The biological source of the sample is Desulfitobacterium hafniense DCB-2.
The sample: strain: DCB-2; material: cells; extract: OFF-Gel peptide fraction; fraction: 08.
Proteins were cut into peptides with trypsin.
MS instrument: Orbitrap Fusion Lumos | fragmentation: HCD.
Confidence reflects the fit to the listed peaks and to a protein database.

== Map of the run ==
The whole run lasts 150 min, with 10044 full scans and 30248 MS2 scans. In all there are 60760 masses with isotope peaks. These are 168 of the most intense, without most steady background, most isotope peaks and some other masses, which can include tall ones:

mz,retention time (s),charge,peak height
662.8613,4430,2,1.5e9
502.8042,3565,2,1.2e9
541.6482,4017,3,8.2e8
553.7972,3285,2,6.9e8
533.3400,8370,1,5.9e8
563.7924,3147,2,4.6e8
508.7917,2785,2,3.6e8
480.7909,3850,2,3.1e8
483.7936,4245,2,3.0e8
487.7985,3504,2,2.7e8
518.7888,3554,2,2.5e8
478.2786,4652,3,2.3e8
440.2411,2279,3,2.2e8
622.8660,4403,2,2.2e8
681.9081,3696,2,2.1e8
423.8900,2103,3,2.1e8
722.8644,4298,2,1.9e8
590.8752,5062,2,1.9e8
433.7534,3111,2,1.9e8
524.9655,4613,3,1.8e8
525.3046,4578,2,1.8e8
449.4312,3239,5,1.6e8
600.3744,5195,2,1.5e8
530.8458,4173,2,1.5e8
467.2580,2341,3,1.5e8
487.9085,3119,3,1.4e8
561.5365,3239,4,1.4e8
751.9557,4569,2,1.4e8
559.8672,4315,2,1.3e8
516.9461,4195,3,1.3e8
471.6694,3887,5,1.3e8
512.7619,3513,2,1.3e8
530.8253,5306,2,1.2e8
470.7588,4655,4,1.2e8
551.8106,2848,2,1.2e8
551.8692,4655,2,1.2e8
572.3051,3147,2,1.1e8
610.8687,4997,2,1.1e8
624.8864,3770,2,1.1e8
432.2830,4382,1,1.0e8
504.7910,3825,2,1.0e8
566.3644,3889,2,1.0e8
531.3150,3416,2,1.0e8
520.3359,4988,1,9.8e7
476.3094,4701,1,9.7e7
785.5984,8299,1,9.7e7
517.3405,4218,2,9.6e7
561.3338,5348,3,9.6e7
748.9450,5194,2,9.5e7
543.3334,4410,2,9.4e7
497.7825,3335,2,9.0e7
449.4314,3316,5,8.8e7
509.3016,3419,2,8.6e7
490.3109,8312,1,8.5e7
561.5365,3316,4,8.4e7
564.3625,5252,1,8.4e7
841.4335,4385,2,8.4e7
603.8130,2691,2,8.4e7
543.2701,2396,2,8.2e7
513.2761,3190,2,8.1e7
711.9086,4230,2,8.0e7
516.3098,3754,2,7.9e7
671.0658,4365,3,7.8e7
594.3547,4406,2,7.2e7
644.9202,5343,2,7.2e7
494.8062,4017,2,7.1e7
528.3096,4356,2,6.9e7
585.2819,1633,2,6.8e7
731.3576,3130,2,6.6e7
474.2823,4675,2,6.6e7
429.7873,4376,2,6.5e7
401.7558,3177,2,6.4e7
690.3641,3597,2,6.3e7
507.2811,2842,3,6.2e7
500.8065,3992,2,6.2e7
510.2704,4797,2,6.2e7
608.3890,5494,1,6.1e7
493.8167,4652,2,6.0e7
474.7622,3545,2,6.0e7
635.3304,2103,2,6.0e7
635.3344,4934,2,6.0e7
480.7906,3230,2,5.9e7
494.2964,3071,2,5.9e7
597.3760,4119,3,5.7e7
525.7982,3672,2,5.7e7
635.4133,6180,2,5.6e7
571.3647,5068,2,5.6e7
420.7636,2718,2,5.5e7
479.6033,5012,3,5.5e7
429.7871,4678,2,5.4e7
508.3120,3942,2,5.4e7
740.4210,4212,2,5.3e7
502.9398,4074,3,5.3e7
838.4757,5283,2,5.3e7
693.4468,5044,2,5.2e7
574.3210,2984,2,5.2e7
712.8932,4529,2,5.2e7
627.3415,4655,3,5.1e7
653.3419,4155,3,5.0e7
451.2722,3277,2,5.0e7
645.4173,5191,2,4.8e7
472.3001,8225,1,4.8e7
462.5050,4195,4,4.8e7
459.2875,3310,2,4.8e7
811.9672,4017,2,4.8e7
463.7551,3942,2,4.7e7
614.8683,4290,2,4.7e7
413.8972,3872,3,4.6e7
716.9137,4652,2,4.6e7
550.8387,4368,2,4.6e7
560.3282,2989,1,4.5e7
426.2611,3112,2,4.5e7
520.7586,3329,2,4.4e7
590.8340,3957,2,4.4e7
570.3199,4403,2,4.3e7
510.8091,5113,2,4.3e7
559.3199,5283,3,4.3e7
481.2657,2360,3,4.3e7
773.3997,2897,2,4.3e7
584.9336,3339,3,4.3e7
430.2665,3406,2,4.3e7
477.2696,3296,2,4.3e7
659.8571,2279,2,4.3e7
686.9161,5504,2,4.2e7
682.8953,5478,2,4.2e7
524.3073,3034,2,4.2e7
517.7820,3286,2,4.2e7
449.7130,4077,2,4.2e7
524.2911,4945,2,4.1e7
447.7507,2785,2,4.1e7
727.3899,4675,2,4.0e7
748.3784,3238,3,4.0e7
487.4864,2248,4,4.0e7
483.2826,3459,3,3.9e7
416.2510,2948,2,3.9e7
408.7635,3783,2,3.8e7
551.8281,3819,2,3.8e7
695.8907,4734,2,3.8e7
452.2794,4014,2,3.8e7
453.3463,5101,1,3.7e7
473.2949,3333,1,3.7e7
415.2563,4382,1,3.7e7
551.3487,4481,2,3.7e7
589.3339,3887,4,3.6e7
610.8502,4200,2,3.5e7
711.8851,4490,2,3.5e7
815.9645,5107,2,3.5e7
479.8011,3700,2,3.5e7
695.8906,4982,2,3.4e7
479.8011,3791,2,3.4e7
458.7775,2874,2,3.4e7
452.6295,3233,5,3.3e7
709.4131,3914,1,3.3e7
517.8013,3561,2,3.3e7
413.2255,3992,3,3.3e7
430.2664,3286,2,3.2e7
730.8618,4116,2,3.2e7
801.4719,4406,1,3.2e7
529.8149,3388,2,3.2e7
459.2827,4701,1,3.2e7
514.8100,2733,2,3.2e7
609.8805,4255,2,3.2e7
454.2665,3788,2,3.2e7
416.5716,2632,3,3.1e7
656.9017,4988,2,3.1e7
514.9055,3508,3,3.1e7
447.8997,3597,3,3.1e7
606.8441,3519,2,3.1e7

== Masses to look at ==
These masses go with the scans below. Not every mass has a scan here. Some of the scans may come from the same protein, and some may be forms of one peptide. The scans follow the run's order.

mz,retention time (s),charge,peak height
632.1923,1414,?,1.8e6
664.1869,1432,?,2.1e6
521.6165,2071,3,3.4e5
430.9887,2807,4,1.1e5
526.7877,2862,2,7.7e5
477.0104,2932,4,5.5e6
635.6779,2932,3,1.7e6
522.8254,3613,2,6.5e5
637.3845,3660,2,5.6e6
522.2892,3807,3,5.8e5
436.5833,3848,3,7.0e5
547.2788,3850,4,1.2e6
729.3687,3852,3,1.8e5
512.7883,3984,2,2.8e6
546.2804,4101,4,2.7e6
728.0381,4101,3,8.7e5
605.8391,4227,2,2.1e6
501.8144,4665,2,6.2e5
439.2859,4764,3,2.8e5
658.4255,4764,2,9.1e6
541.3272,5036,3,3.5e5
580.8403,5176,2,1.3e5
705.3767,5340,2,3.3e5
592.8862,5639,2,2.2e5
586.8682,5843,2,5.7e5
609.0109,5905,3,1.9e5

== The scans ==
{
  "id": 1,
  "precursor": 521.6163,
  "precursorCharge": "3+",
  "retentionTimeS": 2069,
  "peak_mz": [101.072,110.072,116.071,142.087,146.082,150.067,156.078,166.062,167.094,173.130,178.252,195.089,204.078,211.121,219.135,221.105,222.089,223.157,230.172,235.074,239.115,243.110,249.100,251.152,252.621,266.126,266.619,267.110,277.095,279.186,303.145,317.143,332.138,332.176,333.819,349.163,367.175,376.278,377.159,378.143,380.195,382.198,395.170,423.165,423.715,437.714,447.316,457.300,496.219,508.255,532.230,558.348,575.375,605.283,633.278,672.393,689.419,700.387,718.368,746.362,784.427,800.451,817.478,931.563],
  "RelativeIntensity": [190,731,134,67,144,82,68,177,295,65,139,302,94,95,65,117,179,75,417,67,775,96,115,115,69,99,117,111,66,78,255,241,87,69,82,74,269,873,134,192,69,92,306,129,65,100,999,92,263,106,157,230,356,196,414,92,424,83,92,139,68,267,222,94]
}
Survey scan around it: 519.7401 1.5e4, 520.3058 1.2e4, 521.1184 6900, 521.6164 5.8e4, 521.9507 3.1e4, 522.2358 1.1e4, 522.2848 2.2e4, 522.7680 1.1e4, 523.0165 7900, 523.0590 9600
Peak assignments: 101.072 immonium Q, 110.072 immonium H, 211.121 a2, 221.105 b2-H2O, 223.157 HL-CO internal, 230.172 intact tag, 239.115 b2, 243.110 QN internal, 249.100 EH-H2O internal, 251.152 HL internal, 266.126 HQ internal, 267.110 EH internal, 317.143 b5^2, 349.163 b3-H2O, 367.175 b3, 376.278 y1, 377.159 HQE-H2O internal, 380.195 EHL internal, 395.170 HQE internal, 437.714 b7^2, 447.316 y2, 496.219 b4, 508.255 QEHL internal, 532.230 HQEH internal, 558.348 y3-NH3, 575.375 y3, 605.283 a5, 633.278 b5, 672.393 y4-NH3, 689.419 y4, 718.368 a6, 746.362 b6, 800.451 y5-NH3, 817.478 y5
Putative peptide: THQEHLQNQAK[TMT6plex]
Certainty: near certain, 99%
Also possible: none
Protein: Endolytic murein transglycosylase (mltG, B8FQB6)

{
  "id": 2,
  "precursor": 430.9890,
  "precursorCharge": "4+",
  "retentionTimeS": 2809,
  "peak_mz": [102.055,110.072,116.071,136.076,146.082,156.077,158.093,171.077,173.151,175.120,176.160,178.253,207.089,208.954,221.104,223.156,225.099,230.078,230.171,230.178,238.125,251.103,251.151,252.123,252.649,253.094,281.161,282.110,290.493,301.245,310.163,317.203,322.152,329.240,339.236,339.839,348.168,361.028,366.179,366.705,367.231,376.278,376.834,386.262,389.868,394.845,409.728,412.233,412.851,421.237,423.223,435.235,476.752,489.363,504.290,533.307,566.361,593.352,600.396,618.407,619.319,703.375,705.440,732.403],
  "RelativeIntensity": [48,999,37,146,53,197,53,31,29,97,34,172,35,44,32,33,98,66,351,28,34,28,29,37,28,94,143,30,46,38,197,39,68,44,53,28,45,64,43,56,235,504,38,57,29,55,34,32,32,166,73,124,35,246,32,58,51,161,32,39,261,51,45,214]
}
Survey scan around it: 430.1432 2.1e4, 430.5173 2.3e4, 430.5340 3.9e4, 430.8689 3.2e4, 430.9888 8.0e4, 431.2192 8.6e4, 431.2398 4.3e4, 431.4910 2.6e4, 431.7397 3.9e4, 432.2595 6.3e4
Peak assignments: 102.055 immonium E, 110.072 immonium H, 223.156 LH-CO internal, 225.099 HD-CO internal, 230.171 intact tag, 251.151 LH internal, 252.649 b2^2, 253.094 HD internal, 290.493 b5^3, 310.163 b3^2, 339.236 a1, 366.179 HDL internal, 366.705 b4^2, 367.231 b1, 376.278 y1, 435.235 b5^2, 489.363 y2, 504.290 b2, 600.396 y3-H2O, 618.407 y3, 619.319 b3, 705.440 y4, 732.403 b4
Putative peptide: [TMT6plex]-HHDLHM[Oxidation]SELK[TMT6plex]
Certainty: near certain, 98%
Also possible: none
Protein: Flagellar biosynthesis protein FlhF (Dhaf_4133, B8FTQ0)

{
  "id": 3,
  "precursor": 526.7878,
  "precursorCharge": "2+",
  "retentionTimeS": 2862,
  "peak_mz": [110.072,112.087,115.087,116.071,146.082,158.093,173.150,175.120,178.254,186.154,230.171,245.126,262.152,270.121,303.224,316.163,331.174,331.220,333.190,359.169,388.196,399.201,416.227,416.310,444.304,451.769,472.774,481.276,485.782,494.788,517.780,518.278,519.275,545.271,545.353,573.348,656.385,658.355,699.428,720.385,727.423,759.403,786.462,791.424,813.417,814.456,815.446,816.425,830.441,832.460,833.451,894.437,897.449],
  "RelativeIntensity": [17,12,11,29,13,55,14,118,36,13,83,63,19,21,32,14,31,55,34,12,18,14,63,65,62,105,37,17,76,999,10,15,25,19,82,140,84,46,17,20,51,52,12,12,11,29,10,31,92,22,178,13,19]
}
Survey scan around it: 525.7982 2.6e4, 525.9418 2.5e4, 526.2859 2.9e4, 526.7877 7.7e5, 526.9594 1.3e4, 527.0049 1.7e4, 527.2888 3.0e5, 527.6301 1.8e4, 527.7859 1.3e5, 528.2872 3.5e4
Peak assignments: 112.087 immonium R-NH3, 158.093 y1-NH3, 175.120 y1, 230.171 intact tag, 245.126 y2-NH3, 262.152 y2, 303.224 a1, 316.163 y3-NH3, 331.220 b1, 333.190 y3, 416.227 y4-CH4SO, 416.310 a2, 444.304 b2, 494.788 parent-CH4SO^2, 517.780 parent-H2O^2, 518.278 parent-NH3^2, 545.271 y5-CH4SO, 545.353 a3, 573.348 b3, 656.385 b4-CH4SO, 658.355 y6-CH4SO, 720.385 b4, 727.423 b5-CH4SO, 791.424 b5, 814.456 b6-CH4SO
Putative peptide: [TMT6plex]-TIEM[Oxidation]ASR
Certainty: near certain, 99%
Also possible: none
Protein: Altronate dehydratase (Dhaf_4418, B8FVM1)

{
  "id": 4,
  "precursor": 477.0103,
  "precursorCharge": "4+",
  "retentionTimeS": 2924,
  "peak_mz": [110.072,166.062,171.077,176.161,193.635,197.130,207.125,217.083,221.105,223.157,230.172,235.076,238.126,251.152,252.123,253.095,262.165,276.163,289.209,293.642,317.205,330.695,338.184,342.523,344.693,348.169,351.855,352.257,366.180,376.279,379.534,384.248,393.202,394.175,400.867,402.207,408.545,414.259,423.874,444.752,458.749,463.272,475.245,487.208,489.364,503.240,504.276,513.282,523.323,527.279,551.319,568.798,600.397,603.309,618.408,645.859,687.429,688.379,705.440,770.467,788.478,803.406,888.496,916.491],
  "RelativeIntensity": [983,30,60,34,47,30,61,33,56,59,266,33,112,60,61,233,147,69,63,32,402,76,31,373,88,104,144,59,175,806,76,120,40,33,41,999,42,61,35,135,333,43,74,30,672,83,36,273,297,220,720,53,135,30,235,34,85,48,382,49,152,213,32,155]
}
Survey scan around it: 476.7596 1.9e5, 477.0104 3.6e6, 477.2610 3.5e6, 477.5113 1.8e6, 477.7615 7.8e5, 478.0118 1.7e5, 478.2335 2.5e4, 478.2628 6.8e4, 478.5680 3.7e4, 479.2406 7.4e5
Compared with scan 2, the neutral mass is about 184.09 Da heavier. The peaks in common include that scan's y1, y2, y3 and y4. Moved by the same mass, divided by the ion's charge: scan 2's b1 to 551.319 (b3 here), b2 to 688.379 (b4 here), b2^2 to 344.693 (b4^2 here), b3 to 803.406 (b5 here), b3^2 to 402.207 (b5^2 here).
Peak assignments: 110.072 immonium H, 217.083 SE internal, 223.157 LH-CO internal, 230.172 intact tag, 235.076 M[Oxidation]S internal, 251.152 LH internal, 253.095 HD internal, 276.163 b3^2, 289.209 a1, 317.205 b1, 344.693 b4^2, 351.855 b7^3, 366.180 HDL internal, 376.279 y1, 393.202 b5-H2O^2, 400.867 b8^3, 402.207 b5^2, 414.259 b2, 458.749 b6^2, 487.208 PHHD internal, 489.364 y2, 503.240 HHDL internal, 523.323 a3, 527.279 b7^2, 551.319 b3, 600.397 y3-H2O, 618.408 y3, 687.429 y4-H2O, 688.379 b4, 705.440 y4, 788.478 y5-CH4SO, 803.406 b5, 888.496 a6, 916.491 b6
Putative peptide: [TMT6plex]-SPHHDLHM[Oxidation]SELK[TMT6plex]
Certainty: near certain, 99%
Also possible: none
Protein: Flagellar biosynthesis protein FlhF (Dhaf_4133, B8FTQ0)

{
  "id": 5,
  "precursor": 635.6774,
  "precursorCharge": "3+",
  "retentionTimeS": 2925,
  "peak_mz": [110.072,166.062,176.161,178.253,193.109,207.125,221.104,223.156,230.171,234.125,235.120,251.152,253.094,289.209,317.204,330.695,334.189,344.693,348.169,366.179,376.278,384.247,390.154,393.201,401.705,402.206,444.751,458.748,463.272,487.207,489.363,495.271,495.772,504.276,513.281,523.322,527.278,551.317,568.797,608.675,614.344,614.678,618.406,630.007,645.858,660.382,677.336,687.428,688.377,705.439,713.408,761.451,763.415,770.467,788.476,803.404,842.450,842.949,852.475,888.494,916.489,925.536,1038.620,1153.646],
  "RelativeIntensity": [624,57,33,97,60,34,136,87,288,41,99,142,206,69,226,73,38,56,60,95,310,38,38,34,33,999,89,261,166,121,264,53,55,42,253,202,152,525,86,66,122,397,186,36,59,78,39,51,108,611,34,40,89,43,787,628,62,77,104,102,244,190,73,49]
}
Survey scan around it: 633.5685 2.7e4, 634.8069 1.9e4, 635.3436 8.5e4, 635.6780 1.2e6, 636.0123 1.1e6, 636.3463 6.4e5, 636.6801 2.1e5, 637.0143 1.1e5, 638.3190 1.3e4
Same neutral mass as scan 4, at another charge and at about the same time. Shared peaks include that scan's b5^2, b6, b6^2, b7^2, y1, y2, y3 and y4.
Peak assignments: 110.072 immonium H, 207.125 PH-CO internal, 223.156 LH-CO internal, 230.171 intact tag, 235.120 PH internal, 251.152 LH internal, 253.094 HD internal, 289.209 a1, 317.204 b1, 344.693 b4^2, 366.179 HDL internal, 376.278 y1, 390.154 HHD internal, 393.201 b5-H2O^2, 402.206 b5^2, 458.748 b6^2, 463.272 y6-CH4SO^2, 487.207 PHHD internal, 489.363 y2, 495.271 y6^2, 495.772 y6^2+i, 523.322 a3, 527.278 b7^2, 551.317 b3, 614.344 parent-CH4SO^3, 618.406 y3, 630.007 parent-NH3^3, 660.382 a4, 687.428 y4-H2O, 688.377 b4, 705.439 y4, 788.476 y5-CH4SO, 803.404 b5, 852.475 y5, 888.494 a6, 916.489 b6, 925.536 y6-CH4SO, 1038.620 y7-CH4SO, 1153.646 y8-CH4SO
Putative peptide: [TMT6plex]-SPHHDLHM[Oxidation]SELK[TMT6plex]
Certainty: near certain, 99%
Also possible: none
Protein: Flagellar biosynthesis protein FlhF (Dhaf_4133, B8FTQ0)

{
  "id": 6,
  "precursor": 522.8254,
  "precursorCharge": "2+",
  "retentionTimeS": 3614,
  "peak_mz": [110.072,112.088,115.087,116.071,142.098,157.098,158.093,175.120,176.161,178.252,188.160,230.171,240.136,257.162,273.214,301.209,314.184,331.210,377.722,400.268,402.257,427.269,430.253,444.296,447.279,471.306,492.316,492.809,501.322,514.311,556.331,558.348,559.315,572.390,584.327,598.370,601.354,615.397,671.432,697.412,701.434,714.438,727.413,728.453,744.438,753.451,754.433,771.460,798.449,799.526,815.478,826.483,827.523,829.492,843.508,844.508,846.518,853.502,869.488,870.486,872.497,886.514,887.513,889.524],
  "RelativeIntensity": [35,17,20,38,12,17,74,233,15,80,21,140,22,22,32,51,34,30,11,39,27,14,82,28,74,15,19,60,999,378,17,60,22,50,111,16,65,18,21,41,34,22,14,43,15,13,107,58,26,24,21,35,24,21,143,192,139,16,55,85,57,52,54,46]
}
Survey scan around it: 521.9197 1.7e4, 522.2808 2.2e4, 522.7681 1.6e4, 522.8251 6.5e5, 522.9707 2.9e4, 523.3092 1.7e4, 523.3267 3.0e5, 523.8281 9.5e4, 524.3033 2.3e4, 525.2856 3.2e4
Peak assignments: 112.088 immonium R-NH3, 158.093 y1-NH3, 175.120 y1, 230.171 intact tag, 257.162 y2-NH3, 314.184 y7-H2O^2, 427.269 y4-NH3, 444.296 y4, 601.354 b5, 753.451 b7-H2O, 771.460 b7
Putative peptide: [TMT6plex]-LGGGSGLVR
Certainty: likely, 65%
Also possible: [TMT6plex]-LGGGSLGVR [long shot, 15%]; other [long shot, 20%]
Protein: Uncharacterized protein (Dhaf_1151, B8G0Z5), if the peptide is right

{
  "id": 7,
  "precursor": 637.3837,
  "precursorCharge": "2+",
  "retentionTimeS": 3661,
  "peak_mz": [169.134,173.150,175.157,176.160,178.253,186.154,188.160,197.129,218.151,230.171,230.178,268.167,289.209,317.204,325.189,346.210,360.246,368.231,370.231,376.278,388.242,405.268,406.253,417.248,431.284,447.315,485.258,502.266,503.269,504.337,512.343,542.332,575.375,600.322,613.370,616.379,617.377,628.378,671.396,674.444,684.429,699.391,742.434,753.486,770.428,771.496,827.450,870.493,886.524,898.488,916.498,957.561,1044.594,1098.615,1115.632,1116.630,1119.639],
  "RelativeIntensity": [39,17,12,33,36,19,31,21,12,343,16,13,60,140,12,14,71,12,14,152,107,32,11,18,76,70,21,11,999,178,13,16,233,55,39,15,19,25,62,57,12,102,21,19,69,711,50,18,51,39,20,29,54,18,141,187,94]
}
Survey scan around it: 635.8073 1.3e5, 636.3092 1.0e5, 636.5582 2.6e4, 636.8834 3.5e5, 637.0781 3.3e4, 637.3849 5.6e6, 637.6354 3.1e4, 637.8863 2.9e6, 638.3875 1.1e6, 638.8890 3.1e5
Peak assignments: 169.134 PV-CO internal, 197.129 PV internal, 230.171 intact tag, 268.167 PVA internal, 289.209 a1, 317.204 b1, 325.189 PVAG internal, 360.246 a2, 370.231 b2-H2O, 376.278 y1, 388.242 b2, 447.315 y2, 485.258 b3-H2O, 503.269 b3, 504.337 y3, 575.375 y4, 600.322 b4, 628.378 parent-H2O^2, 671.396 a5, 674.444 y5, 699.391 b5, 742.434 a6, 770.428 b6, 771.496 y6, 827.450 b7, 870.493 a8, 886.524 y7, 898.488 b8, 957.561 y8
Putative peptide: [TMT6plex]-SADPVAGAK[TMT6plex]
Certainty: near certain, 99%
Also possible: none
Protein: Large ribosomal subunit protein uL10 (rplJ, B8G1V2)

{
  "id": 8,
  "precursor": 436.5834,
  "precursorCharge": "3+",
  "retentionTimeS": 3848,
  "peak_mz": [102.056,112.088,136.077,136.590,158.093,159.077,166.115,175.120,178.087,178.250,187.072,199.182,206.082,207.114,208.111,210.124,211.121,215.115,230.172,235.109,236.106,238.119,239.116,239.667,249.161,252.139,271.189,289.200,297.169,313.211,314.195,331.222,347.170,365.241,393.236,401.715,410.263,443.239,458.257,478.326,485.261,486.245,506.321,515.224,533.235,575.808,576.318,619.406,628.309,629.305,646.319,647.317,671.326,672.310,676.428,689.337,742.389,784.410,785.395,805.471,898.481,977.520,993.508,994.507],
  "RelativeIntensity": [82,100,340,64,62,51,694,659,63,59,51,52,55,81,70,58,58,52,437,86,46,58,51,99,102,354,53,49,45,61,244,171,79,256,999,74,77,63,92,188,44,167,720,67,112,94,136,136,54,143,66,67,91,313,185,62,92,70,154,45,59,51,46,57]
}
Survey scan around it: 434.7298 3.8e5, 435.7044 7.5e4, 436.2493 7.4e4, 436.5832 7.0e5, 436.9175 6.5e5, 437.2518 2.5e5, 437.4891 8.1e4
Peak assignments: 102.056 immonium E, 112.088 immonium R-NH3, 136.077 immonium Y, 158.093 y1-NH3, 159.077 GE-CO internal, 166.115 y2^2, 175.120 y1, 187.072 GE internal, 215.115 y3-NH3^2, 230.172 intact tag, 252.139 y4^2, 313.211 y2-H2O, 314.195 y2-NH3, 331.222 y2, 365.241 a1, 393.236 b1, 401.715 y7^2, 458.257 y8^2, 478.326 a2, 485.261 y4-H2O, 486.245 y4-NH3, 506.321 b2, 619.406 b3, 671.326 y6-H2O, 672.310 y6-NH3, 676.428 b4, 689.337 y6, 784.410 y7-H2O, 785.395 y7-NH3, 805.471 b5, 898.481 y8-NH3, 977.520 b7
Putative peptide: [TMT6plex]-YILGEGDRR
Certainty: near certain, 99%
Also possible: none
Protein: Flagellar biosynthesis protein FlhF (Dhaf_4133, B8FTQ0)

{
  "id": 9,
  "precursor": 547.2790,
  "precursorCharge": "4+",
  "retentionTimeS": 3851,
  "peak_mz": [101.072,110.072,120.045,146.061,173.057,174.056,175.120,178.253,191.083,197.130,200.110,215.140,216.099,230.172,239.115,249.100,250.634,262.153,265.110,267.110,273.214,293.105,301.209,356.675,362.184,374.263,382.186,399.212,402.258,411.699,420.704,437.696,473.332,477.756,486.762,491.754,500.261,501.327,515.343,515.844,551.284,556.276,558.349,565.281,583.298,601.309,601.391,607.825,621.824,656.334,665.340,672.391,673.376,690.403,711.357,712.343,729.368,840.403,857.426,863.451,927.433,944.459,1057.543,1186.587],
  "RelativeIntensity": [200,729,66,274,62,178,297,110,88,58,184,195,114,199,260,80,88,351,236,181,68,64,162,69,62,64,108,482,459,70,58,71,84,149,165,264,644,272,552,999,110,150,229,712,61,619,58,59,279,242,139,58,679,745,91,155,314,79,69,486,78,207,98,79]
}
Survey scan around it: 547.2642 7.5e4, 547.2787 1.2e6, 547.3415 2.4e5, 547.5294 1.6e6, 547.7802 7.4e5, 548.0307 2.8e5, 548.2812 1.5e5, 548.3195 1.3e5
Peak assignments: 101.072 immonium Q, 110.072 immonium H, 173.057 GD internal, 175.120 y1, 200.110 y3^2, 216.099 SQ internal, 230.172 intact tag, 239.115 TH internal, 249.100 HE-H2O internal, 250.634 y4^2, 262.153 y2, 267.110 HE internal, 273.214 a1, 301.209 b1, 356.675 y6-NH3^2, 374.263 a2, 382.186 y3-NH3, 399.212 y3, 402.258 b2, 420.704 y7-NH3^2, 473.332 a3, 491.754 b7-H2O^2, 500.261 y4, 501.327 b3, 556.276 b8-H2O^2, 558.349 b4, 565.281 b8^2, 583.298 y5-H2O, 601.309 y5, 621.824 b9^2, 656.334 b10-H2O^2, 665.340 b10^2, 673.376 b5, 711.357 y6-H2O, 712.343 y6-NH3, 729.368 y6, 840.403 y7-NH3, 857.426 y7, 863.451 b6, 927.433 y8-NH3, 944.459 y8, 1057.543 y9, 1186.587 y10
Putative peptide: [TMT6plex]-ATVGDW[Trp->Kynurenin]HELSQQTTHSR
Certainty: very likely, 90%
Also possible: none
Protein: Putative signal transduction protein with CBS and DRTGG domains (Dhaf_2409, B8FTK3)

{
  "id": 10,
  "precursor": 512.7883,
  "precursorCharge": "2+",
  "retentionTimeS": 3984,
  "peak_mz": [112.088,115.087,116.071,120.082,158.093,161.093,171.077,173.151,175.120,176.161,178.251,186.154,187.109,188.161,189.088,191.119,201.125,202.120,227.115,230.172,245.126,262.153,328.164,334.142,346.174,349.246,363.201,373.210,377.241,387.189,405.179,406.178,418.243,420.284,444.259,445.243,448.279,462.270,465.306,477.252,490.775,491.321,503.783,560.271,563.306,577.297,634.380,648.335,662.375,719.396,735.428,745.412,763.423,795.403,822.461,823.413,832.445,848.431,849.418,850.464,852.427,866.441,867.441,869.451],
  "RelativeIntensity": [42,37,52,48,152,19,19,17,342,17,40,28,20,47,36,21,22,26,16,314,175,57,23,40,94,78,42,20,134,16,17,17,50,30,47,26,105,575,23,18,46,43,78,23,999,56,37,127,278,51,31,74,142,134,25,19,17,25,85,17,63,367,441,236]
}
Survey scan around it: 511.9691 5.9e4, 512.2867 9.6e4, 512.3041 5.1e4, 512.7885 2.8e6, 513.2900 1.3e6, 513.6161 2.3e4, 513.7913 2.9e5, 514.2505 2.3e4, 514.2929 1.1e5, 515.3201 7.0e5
Peak assignments: 112.088 immonium R-NH3, 120.082 immonium F, 158.093 y1-NH3, 161.093 TS-CO internal, 171.077 TS-H2O internal, 175.120 y1, 189.088 TS internal, 201.125 VT internal, 230.172 intact tag, 245.126 y2-NH3, 262.153 y2, 346.174 y3-NH3, 349.246 a1, 363.201 y3, 377.241 b1, 387.189 ADVT internal, 420.284 a2, 444.259 y4-H2O, 445.243 y4-NH3, 448.279 b2, 462.270 y4, 503.783 parent-H2O^2, 560.271 y5-NH3, 563.306 b3, 577.297 y5, 634.380 a4, 648.335 y6, 662.375 b4, 735.428 a5, 745.412 b5-H2O, 763.423 b5, 822.461 a6, 832.445 b6-H2O, 850.464 b6
Putative peptide: [TMT6plex]-FADVTSR
Certainty: near certain, 99%
Also possible: none
Protein: Multifunctional fusion protein (secD, B8FQU8)

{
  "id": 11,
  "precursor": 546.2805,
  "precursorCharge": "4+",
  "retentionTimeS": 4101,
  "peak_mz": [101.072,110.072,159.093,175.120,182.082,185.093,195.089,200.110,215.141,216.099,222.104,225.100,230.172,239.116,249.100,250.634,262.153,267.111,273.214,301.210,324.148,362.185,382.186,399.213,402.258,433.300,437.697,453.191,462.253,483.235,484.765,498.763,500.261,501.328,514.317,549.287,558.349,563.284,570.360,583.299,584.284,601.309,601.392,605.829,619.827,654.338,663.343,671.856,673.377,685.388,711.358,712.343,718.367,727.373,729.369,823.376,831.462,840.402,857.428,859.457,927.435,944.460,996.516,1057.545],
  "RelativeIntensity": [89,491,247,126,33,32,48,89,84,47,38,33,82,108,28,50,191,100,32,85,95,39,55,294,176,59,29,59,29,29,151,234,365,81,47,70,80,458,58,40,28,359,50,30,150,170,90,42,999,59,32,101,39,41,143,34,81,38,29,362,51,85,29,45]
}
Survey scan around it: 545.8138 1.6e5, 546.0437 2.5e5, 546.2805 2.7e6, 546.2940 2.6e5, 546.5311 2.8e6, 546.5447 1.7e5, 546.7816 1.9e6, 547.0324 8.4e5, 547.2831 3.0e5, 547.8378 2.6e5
Compared with scan 9, the neutral mass is about 3.99 Da lighter. The peaks in common include that scan's y3^2, y4, y4^2, y5, y6, y7, y8 and y9. Moved by the same mass, divided by the ion's charge: scan 9's b6 to 859.457, b8^2 to 563.284, b9^2 to 619.827, b10^2 to 663.343.
Peak assignments: 101.072 immonium Q, 110.072 immonium H, 159.093 immonium W, 175.120 y1, 200.110 y3^2, 216.099 SQ internal, 225.100 HS internal, 230.172 intact tag, 239.116 TH internal, 249.100 HE-H2O internal, 250.634 y4^2, 262.153 y2, 267.111 HE internal, 273.214 a1, 301.210 b1, 324.148 WH internal, 382.186 y3-NH3, 399.213 y3, 402.258 b2, 453.191 WHE internal, 483.235 y4-NH3, 498.763 b7^2, 500.261 y4, 501.328 b3, 558.349 b4, 563.284 b8^2, 583.299 y5-H2O, 584.284 y5-NH3, 601.309 y5, 619.827 b9^2, 654.338 b10-H2O^2, 663.343 b10^2, 673.377 b5, 711.358 y6-H2O, 712.343 y6-NH3, 718.367 b11-H2O^2, 727.373 b11^2, 729.369 y6, 831.462 a6, 840.402 y7-NH3, 857.428 y7, 859.457 b6, 927.435 y8-NH3, 944.460 y8, 996.516 b7, 1057.545 y9
Putative peptide: [TMT6plex]-ATVGDWHELSQQTTHSR
Certainty: near certain, 99%
Also possible: none
Protein: Putative signal transduction protein with CBS and DRTGG domains (Dhaf_2409, B8FTK3)

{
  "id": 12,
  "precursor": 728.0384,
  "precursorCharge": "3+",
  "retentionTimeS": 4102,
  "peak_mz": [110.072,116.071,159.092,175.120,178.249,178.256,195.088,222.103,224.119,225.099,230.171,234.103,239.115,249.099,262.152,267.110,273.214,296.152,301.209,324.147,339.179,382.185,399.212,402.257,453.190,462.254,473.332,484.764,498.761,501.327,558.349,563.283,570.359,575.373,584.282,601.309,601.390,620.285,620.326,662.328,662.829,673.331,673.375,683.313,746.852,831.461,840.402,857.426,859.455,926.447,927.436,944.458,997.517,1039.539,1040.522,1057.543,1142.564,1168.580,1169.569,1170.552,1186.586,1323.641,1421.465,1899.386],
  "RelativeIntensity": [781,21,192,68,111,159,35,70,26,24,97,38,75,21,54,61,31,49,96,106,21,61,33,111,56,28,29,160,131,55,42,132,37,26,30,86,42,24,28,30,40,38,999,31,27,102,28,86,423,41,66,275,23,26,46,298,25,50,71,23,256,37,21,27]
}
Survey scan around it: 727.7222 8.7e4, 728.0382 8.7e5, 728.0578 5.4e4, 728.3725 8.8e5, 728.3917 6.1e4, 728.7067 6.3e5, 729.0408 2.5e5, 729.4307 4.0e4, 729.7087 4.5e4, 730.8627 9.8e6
The same neutral mass as scan 11, in a different charge state and at about the same time. The peaks in common include scan 11's b8^2, y1, y2, y3, y5, y7, y8 and y9.
Peak assignments: 110.072 immonium H, 159.092 immonium W, 175.120 y1, 225.099 HS internal, 230.171 intact tag, 239.115 TH internal, 249.099 HE-H2O internal, 262.152 y2, 267.110 HE internal, 273.214 a1, 296.152 WH-CO internal, 301.209 b1, 324.147 WH internal, 382.185 y3-NH3, 399.212 y3, 402.257 b2, 453.190 WHE internal, 473.332 a3, 498.761 b7^2, 501.327 b3, 558.349 b4, 563.283 b8^2, 584.282 y5-NH3, 601.309 y5, 662.328 y11^2, 662.829 y11^2+i, 673.375 b5, 746.852 y12-NH3^2, 831.461 a6, 840.402 y7-NH3, 857.426 y7, 859.455 b6, 926.447 y8-H2O, 927.436 y8-NH3, 944.458 y8, 1039.539 y9-H2O, 1040.522 y9-NH3, 1057.543 y9, 1168.580 y10-H2O, 1169.569 y10-NH3, 1186.586 y10, 1323.641 y11
Putative peptide: [TMT6plex]-ATVGDWHELSQQTTHSR
Certainty: near certain, 99%
Also possible: none
Protein: Putative signal transduction protein with CBS and DRTGG domains (Dhaf_2409, B8FTK3)

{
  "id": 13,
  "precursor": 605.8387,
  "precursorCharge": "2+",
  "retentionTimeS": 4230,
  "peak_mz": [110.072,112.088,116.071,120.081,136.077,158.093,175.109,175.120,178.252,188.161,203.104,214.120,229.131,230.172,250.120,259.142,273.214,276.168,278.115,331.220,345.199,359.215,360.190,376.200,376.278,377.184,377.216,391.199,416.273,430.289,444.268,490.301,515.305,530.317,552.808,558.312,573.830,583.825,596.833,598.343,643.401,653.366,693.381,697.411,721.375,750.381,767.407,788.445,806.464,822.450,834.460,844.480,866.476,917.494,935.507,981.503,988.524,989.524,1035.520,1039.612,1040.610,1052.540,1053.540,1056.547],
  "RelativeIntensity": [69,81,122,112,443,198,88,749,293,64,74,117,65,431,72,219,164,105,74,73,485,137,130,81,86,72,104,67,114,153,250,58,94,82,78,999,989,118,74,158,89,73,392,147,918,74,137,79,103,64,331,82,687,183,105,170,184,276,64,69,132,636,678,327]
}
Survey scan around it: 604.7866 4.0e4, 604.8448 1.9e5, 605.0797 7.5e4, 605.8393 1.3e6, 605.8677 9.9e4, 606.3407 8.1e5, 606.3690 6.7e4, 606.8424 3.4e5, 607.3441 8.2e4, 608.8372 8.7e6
Peak assignments: 112.088 immonium R-NH3, 136.077 immonium Y, 158.093 y1-NH3, 175.109 TT-CO internal, 175.120 y1, 203.104 TT internal, 214.120 VN internal, 230.172 intact tag, 250.120 NY-CO internal, 259.142 y2-NH3, 276.168 y2, 278.115 NY internal, 345.199 b1, 360.190 y3-NH3, 377.184 VNY internal, 377.216 y3, 391.199 NYL internal, 416.273 a2, 444.268 b2, 490.301 y4, 530.317 a3, 558.312 b3, 596.833 parent-H2O^2, 653.366 y5, 693.381 a4, 721.375 b4, 750.381 y6-NH3, 767.407 y6, 806.464 a5, 834.460 b5, 866.476 y7, 917.494 b6-H2O, 935.507 b6
Putative peptide: [TMT6plex]-DVNYLTTR
Certainty: near certain, 99%
Also possible: none
Protein: Putative signal transduction protein with CBS and DRTGG domains (Dhaf_2409, B8FTK3)

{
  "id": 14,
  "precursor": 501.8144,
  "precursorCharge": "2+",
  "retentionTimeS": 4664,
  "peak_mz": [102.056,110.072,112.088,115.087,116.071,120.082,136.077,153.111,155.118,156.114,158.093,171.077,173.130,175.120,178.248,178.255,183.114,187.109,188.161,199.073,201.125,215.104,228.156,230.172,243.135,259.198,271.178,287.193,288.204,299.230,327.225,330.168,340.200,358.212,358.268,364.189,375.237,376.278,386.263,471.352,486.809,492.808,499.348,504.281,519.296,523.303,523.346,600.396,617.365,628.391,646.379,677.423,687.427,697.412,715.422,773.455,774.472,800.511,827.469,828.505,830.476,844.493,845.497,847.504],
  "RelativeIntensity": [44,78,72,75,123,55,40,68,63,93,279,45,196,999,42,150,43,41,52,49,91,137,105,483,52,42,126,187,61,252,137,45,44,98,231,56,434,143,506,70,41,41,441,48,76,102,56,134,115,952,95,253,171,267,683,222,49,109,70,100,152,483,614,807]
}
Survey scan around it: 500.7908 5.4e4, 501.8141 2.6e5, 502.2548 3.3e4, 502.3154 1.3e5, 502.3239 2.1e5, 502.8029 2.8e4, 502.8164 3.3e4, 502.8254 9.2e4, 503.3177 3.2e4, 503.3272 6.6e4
Peak assignments: 102.056 immonium E, 112.088 immonium R-NH3, 158.093 y1-NH3, 173.130 SL-CO internal, 175.120 y1, 183.114 SL-H2O internal, 201.125 SL internal, 230.172 intact tag, 243.135 LE internal, 259.198 a1, 271.178 y2-NH3, 287.193 b1, 288.204 y2, 330.168 LES internal, 358.212 y3-NH3, 358.268 a2, 375.237 y3, 386.263 b2, 471.352 a3, 492.808 parent-H2O^2, 499.348 b3, 504.281 y4, 600.396 a4, 617.365 y5, 628.391 b4, 687.427 a5, 697.412 b5-H2O, 715.422 b5, 800.511 a6, 828.505 b6
Putative peptide: [TMT6plex]-GVLESLR
Certainty: very likely, 85%
Also possible: other [long shot, 15%]
Protein: Mg chelatase, subunit ChlI (Dhaf_3733, B8FRI9)

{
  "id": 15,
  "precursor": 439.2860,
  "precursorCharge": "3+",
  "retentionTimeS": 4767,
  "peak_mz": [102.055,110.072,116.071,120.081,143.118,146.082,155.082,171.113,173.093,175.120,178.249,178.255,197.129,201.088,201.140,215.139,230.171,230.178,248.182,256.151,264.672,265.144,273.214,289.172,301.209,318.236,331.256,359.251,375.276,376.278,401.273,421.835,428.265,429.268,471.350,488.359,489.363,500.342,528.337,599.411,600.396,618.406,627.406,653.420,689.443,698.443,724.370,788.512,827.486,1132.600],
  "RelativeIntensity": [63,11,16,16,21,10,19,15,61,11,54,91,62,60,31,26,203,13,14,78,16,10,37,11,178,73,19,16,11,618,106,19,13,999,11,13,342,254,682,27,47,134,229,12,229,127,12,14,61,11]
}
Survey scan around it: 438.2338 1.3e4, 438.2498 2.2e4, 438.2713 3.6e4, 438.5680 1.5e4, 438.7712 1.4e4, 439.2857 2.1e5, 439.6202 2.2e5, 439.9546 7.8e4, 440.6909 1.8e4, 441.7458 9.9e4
Peak assignments: 102.055 immonium E, 143.118 VA-CO internal, 171.113 VA internal, 173.093 AE-CO internal, 201.088 AE internal, 230.171 intact tag, 273.214 a1, 301.209 b1, 359.251 y1-NH3, 376.278 y1, 401.273 a2, 429.268 b2, 471.350 y2-H2O, 489.363 y2, 500.342 a3, 528.337 b3, 599.411 a4, 600.396 y3-H2O, 618.406 y3, 627.406 b4, 689.443 y4, 698.443 b5, 788.512 y5, 827.486 b6
Putative peptide: [TMT6plex]-AQVVAEIK[TMT6plex]
Certainty: near certain, 99%
Also possible: none
Protein: Large ribosomal subunit protein uL10 (rplJ, B8G1V2)

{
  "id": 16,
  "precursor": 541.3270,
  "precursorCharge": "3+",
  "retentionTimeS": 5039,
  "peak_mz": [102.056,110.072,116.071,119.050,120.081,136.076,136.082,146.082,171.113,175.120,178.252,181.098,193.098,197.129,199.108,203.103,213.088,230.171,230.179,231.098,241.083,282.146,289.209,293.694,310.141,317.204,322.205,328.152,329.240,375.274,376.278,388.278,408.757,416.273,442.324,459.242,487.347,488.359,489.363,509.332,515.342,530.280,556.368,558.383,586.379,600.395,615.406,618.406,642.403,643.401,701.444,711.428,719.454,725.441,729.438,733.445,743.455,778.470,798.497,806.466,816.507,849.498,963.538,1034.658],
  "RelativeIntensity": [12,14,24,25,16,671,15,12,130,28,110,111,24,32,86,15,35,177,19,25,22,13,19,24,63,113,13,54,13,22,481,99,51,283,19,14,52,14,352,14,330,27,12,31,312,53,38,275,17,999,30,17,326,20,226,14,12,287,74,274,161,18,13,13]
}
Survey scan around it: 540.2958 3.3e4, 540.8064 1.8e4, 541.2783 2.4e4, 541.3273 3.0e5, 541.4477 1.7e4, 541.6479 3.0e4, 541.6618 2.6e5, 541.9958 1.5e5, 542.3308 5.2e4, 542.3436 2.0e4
Peak assignments: 102.056 immonium E, 136.076 immonium Y, 171.113 VA internal, 181.098 PT-H2O internal, 199.108 PT internal, 203.103 TE-CO internal, 213.088 TE-H2O internal, 230.171 intact tag, 231.098 TE internal, 289.209 a1, 310.141 PTE-H2O internal, 317.204 b1, 328.152 PTE internal, 376.278 y1, 388.278 a2, 408.757 y5^2, 416.273 b2, 487.347 a3, 489.363 y2, 515.342 b3, 558.383 a4, 586.379 b4, 600.395 y3-H2O, 615.406 a5, 618.406 y3, 643.401 b5, 701.444 y4-H2O, 719.454 y4, 778.470 a6, 798.497 y5-H2O, 806.466 b6, 816.507 y5
Putative peptide: [TMT6plex]-SVVAGYPTEIK[TMT6plex]
Certainty: near certain, 99%
Also possible: none
Protein: Adenosylcobinamide kinase (Dhaf_3286, B8G2F4)

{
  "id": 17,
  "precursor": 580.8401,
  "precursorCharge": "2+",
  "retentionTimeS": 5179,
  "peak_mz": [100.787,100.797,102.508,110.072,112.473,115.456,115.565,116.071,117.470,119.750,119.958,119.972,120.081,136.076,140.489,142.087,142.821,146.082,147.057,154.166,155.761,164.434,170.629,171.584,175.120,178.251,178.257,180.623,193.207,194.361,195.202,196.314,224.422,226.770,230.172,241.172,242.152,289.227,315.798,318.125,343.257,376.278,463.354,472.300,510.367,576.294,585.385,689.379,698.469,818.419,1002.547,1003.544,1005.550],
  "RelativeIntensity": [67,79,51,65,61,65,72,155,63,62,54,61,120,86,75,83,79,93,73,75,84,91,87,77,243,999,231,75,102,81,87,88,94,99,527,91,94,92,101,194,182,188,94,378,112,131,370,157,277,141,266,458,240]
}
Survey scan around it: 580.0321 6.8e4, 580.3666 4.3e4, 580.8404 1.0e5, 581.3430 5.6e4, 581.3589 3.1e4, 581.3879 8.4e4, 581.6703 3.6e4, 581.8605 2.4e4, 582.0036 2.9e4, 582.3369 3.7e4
Peak assignments: 175.120 y1, 230.172 intact tag, 318.125 y2-NH3, 343.257 b1, 472.300 b2, 576.294 y4, 585.385 b3, 689.379 y5, 698.469 b4, 818.419 y6
Putative peptide: [TMT6plex]-LEILQC[Carbamidomethyl]R
Certainty: very likely, 95%
Also possible: none
Protein: Endoribonuclease YoeB (Dhaf_2605, B8FVC3)

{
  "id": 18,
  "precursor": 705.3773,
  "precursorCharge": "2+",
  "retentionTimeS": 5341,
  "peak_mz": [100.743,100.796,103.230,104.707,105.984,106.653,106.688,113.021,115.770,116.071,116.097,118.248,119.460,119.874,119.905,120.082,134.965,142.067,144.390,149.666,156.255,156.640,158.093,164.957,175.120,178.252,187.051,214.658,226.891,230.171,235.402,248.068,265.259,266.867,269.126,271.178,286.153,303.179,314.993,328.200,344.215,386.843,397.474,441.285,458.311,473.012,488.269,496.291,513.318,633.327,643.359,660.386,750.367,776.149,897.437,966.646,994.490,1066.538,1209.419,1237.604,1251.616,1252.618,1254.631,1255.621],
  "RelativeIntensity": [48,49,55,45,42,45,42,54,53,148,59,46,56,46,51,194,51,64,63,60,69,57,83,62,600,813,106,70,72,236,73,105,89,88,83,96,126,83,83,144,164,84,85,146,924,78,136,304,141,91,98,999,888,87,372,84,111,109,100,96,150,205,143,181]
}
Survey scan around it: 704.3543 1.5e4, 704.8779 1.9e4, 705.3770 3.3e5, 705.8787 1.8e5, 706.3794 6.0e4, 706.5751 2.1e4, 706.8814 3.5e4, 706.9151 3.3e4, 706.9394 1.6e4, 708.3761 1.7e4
Peak assignments: 120.082 immonium F, 158.093 y1-NH3, 175.120 y1, 230.171 intact tag, 286.153 y2-NH3, 303.179 y2, 344.215 b1, 488.269 b3, 496.291 y4-NH3, 513.318 y4, 643.359 y5-NH3, 660.386 y5, 750.367 b5, 897.437 b6, 994.490 b7, 1066.538 y9
Putative peptide: [TMT6plex]-NSGFDFPLQR
Certainty: near certain, 99%
Also possible: none
Protein: Mg chelatase, subunit ChlI (Dhaf_3733, B8FRI9)

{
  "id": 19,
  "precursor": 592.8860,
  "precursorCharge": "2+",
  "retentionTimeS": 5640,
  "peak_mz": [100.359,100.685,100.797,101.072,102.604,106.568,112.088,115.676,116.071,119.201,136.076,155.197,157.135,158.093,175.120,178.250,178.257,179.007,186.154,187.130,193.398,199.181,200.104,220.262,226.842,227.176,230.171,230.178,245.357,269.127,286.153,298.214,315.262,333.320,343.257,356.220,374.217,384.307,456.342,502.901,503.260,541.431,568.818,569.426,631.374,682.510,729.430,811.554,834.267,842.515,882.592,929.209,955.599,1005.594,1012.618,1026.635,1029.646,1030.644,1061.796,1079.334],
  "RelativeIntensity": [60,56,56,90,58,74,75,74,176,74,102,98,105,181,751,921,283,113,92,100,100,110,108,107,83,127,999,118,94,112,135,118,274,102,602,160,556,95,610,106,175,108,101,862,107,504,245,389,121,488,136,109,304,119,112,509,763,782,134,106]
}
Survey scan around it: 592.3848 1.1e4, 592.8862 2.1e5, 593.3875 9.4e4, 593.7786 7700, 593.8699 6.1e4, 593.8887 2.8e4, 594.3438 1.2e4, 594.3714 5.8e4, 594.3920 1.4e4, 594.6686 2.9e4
Peak assignments: 101.072 immonium Q, 112.088 immonium R-NH3, 158.093 y1-NH3, 175.120 y1, 199.181 LI-CO internal, 200.104 AQ internal, 227.176 LI internal, 230.171 intact tag, 286.153 y2-NH3, 315.262 a1, 343.257 b1, 356.220 IIE internal, 374.217 y3, 456.342 b2, 503.260 y4, 541.431 a3, 569.426 b3, 682.510 b4, 729.430 y6, 811.554 b5, 842.515 y7, 882.592 b6
Putative peptide: [TMT6plex]-LLIIEAQR
Certainty: near certain, 99%
Also possible: none
Protein: Cobalt transport protein (Dhaf_3887, B8FSB5)

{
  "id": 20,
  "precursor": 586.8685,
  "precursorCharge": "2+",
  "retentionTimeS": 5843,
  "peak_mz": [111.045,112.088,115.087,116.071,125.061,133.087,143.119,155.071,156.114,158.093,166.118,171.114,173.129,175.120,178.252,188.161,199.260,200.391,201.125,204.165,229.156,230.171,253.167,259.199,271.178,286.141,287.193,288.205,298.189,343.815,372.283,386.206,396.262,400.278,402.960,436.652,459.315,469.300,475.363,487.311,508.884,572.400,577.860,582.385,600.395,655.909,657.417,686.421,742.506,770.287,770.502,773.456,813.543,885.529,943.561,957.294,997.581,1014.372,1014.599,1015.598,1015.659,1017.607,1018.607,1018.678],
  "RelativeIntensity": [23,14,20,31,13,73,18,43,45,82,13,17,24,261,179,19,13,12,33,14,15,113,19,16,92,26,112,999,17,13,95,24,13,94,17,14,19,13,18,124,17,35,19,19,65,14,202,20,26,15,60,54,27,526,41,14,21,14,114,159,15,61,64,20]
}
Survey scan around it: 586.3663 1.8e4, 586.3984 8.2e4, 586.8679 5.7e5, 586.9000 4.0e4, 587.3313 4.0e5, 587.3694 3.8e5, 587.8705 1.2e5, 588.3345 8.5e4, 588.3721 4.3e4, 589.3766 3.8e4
Peak assignments: 112.088 immonium R-NH3, 143.119 LG-CO internal, 158.093 y1-NH3, 171.114 LG internal, 173.129 IS-CO internal, 175.120 y1, 201.125 IS internal, 230.171 intact tag, 259.199 a1, 271.178 y2-NH3, 286.141 GLD internal, 287.193 b1, 288.205 y2, 372.283 a2, 386.206 y3-NH3, 400.278 b2, 459.315 a3, 469.300 b3-H2O, 487.311 b3, 572.400 a4, 577.860 parent-H2O^2, 582.385 b4-H2O, 600.395 b4, 657.417 b5, 686.421 y6, 742.506 a6, 770.502 b6, 773.456 y7, 885.529 b7
Putative peptide: [TMT6plex]-GISLGLDLR
Certainty: near certain, 99%
Also possible: none
Protein: Multifunctional fusion protein (secD, B8FQU8)

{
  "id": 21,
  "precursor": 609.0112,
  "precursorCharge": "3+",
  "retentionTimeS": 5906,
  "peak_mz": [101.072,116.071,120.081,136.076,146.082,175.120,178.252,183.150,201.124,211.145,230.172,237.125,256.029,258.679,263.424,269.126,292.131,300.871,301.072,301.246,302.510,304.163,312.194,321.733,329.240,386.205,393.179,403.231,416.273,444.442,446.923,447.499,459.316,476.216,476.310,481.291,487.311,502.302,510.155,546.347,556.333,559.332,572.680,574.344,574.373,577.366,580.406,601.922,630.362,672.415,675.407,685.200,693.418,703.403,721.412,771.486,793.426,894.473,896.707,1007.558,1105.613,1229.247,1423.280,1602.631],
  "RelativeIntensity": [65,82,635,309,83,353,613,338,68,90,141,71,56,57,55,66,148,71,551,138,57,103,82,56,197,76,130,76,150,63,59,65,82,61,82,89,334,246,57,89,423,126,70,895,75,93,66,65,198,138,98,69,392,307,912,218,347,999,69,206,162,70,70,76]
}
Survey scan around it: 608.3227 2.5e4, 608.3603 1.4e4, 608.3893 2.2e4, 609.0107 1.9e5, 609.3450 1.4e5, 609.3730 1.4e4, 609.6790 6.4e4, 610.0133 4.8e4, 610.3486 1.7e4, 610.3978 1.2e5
Peak assignments: 101.072 immonium Q, 120.081 immonium F, 136.076 immonium Y, 175.120 y1, 183.150 PI-CO internal, 211.145 PI internal, 230.172 intact tag, 292.131 YQ internal, 301.246 a1, 304.163 y2, 312.194 PIT internal, 329.240 b1, 386.205 y3-NH3, 393.179 TYQ internal, 403.231 y3, 416.273 b2, 459.316 a3, 487.311 b3, 502.302 y4, 546.347 a4, 556.333 b4-H2O, 574.344 b4, 630.362 y5, 693.418 a5, 703.403 b5-H2O, 721.412 b5, 793.426 y6, 894.473 y7, 1007.558 y8
Putative peptide: [TMT6plex]-VSASFPITYQVVER
Certainty: near certain, 99%
Also possible: none
Protein: Type IV pilus assembly PilZ (Dhaf_4131, B8FTP8)

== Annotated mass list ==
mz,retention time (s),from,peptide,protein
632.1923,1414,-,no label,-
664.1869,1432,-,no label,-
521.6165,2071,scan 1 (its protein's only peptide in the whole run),THQEHLQNQAK[TMT6plex],mltG (rests on one peptide)
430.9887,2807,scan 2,[TMT6plex]-HHDLHM[Oxidation]SELK[TMT6plex],Flagellar biosynthesis protein FlhF (B8FTQ0)
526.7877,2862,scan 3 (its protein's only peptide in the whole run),[TMT6plex]-TIEM[Oxidation]ASR,Altronate dehydratase (B8FVM1) (rests on one peptide)
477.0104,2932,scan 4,[TMT6plex]-SPHHDLHM[Oxidation]SELK[TMT6plex],Flagellar biosynthesis protein FlhF (B8FTQ0)
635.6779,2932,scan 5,[TMT6plex]-SPHHDLHM[Oxidation]SELK[TMT6plex],Flagellar biosynthesis protein FlhF (B8FTQ0)
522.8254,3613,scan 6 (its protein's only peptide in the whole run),[TMT6plex]-LGGGSGLVR (uncertain),"Uncharacterized protein (B8G0Z5), if the peptide is right (rests on one peptide)"
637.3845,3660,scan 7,[TMT6plex]-SADPVAGAK[TMT6plex],rplJ
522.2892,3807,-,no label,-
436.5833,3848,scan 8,[TMT6plex]-YILGEGDRR,Flagellar biosynthesis protein FlhF (B8FTQ0)
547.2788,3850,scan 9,[TMT6plex]-ATVGDW[Trp->Kynurenin]HELSQQTTHSR,Putative signal transduction protein with CBS and DRTGG domains (B8FTK3)
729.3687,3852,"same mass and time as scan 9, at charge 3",[TMT6plex]-ATVGDW[Trp->Kynurenin]HELSQQTTHSR,Putative signal transduction protein with CBS and DRTGG domains (B8FTK3)
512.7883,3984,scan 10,[TMT6plex]-FADVTSR,secD
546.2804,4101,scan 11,[TMT6plex]-ATVGDWHELSQQTTHSR,Putative signal transduction protein with CBS and DRTGG domains (B8FTK3)
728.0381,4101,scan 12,[TMT6plex]-ATVGDWHELSQQTTHSR,Putative signal transduction protein with CBS and DRTGG domains (B8FTK3)
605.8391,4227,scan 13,[TMT6plex]-DVNYLTTR,Putative signal transduction protein with CBS and DRTGG domains (B8FTK3)
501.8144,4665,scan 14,[TMT6plex]-GVLESLR,"Mg chelatase, subunit ChlI (B8FRI9)"
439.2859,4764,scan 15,[TMT6plex]-AQVVAEIK[TMT6plex],rplJ
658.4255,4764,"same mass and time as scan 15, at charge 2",[TMT6plex]-AQVVAEIK[TMT6plex],rplJ
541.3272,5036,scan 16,[TMT6plex]-SVVAGYPTEIK[TMT6plex],Adenosylcobinamide kinase (B8G2F4)
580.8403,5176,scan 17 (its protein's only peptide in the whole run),[TMT6plex]-LEILQC[Carbamidomethyl]R,Endoribonuclease YoeB (B8FVC3) (rests on one peptide)
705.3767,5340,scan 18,[TMT6plex]-NSGFDFPLQR,"Mg chelatase, subunit ChlI (B8FRI9)"
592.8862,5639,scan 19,[TMT6plex]-LLIIEAQR,Cobalt transport protein (B8FSB5)
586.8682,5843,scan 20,[TMT6plex]-GISLGLDLR,secD
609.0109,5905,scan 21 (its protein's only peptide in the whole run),[TMT6plex]-VSASFPITYQVVER,Type IV pilus assembly PilZ (B8FTP8) (rests on one peptide)

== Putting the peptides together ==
- Scans 2, 4, 5 and 8: 3 peptides of Flagellar biosynthesis protein FlhF (Dhaf_4133, B8FTQ0). These scans cover residues 305-316 and 403-411 of its 412 residues.
- Scans 7 and 15: 2 peptides of Large ribosomal subunit protein uL10 (rplJ, B8G1V2). These scans cover residues 8-15 and 84-92 of its 174 residues.
- Scans 9, 11, 12 and 13: 2 peptides of Putative signal transduction protein with CBS and DRTGG domains (Dhaf_2409, B8FTK3). These scans cover residues 199-223 of its 437 residues.
- Scans 10 and 20: 2 peptides of Multifunctional fusion protein (secD, B8FQU8). These scans cover residues 33-41 and 159-165 of its 735 residues.
- Scans 14 and 18: 2 peptides of Mg chelatase, subunit ChlI (Dhaf_3733, B8FRI9). These scans cover residues 54-63 and 313-319 of its 507 residues.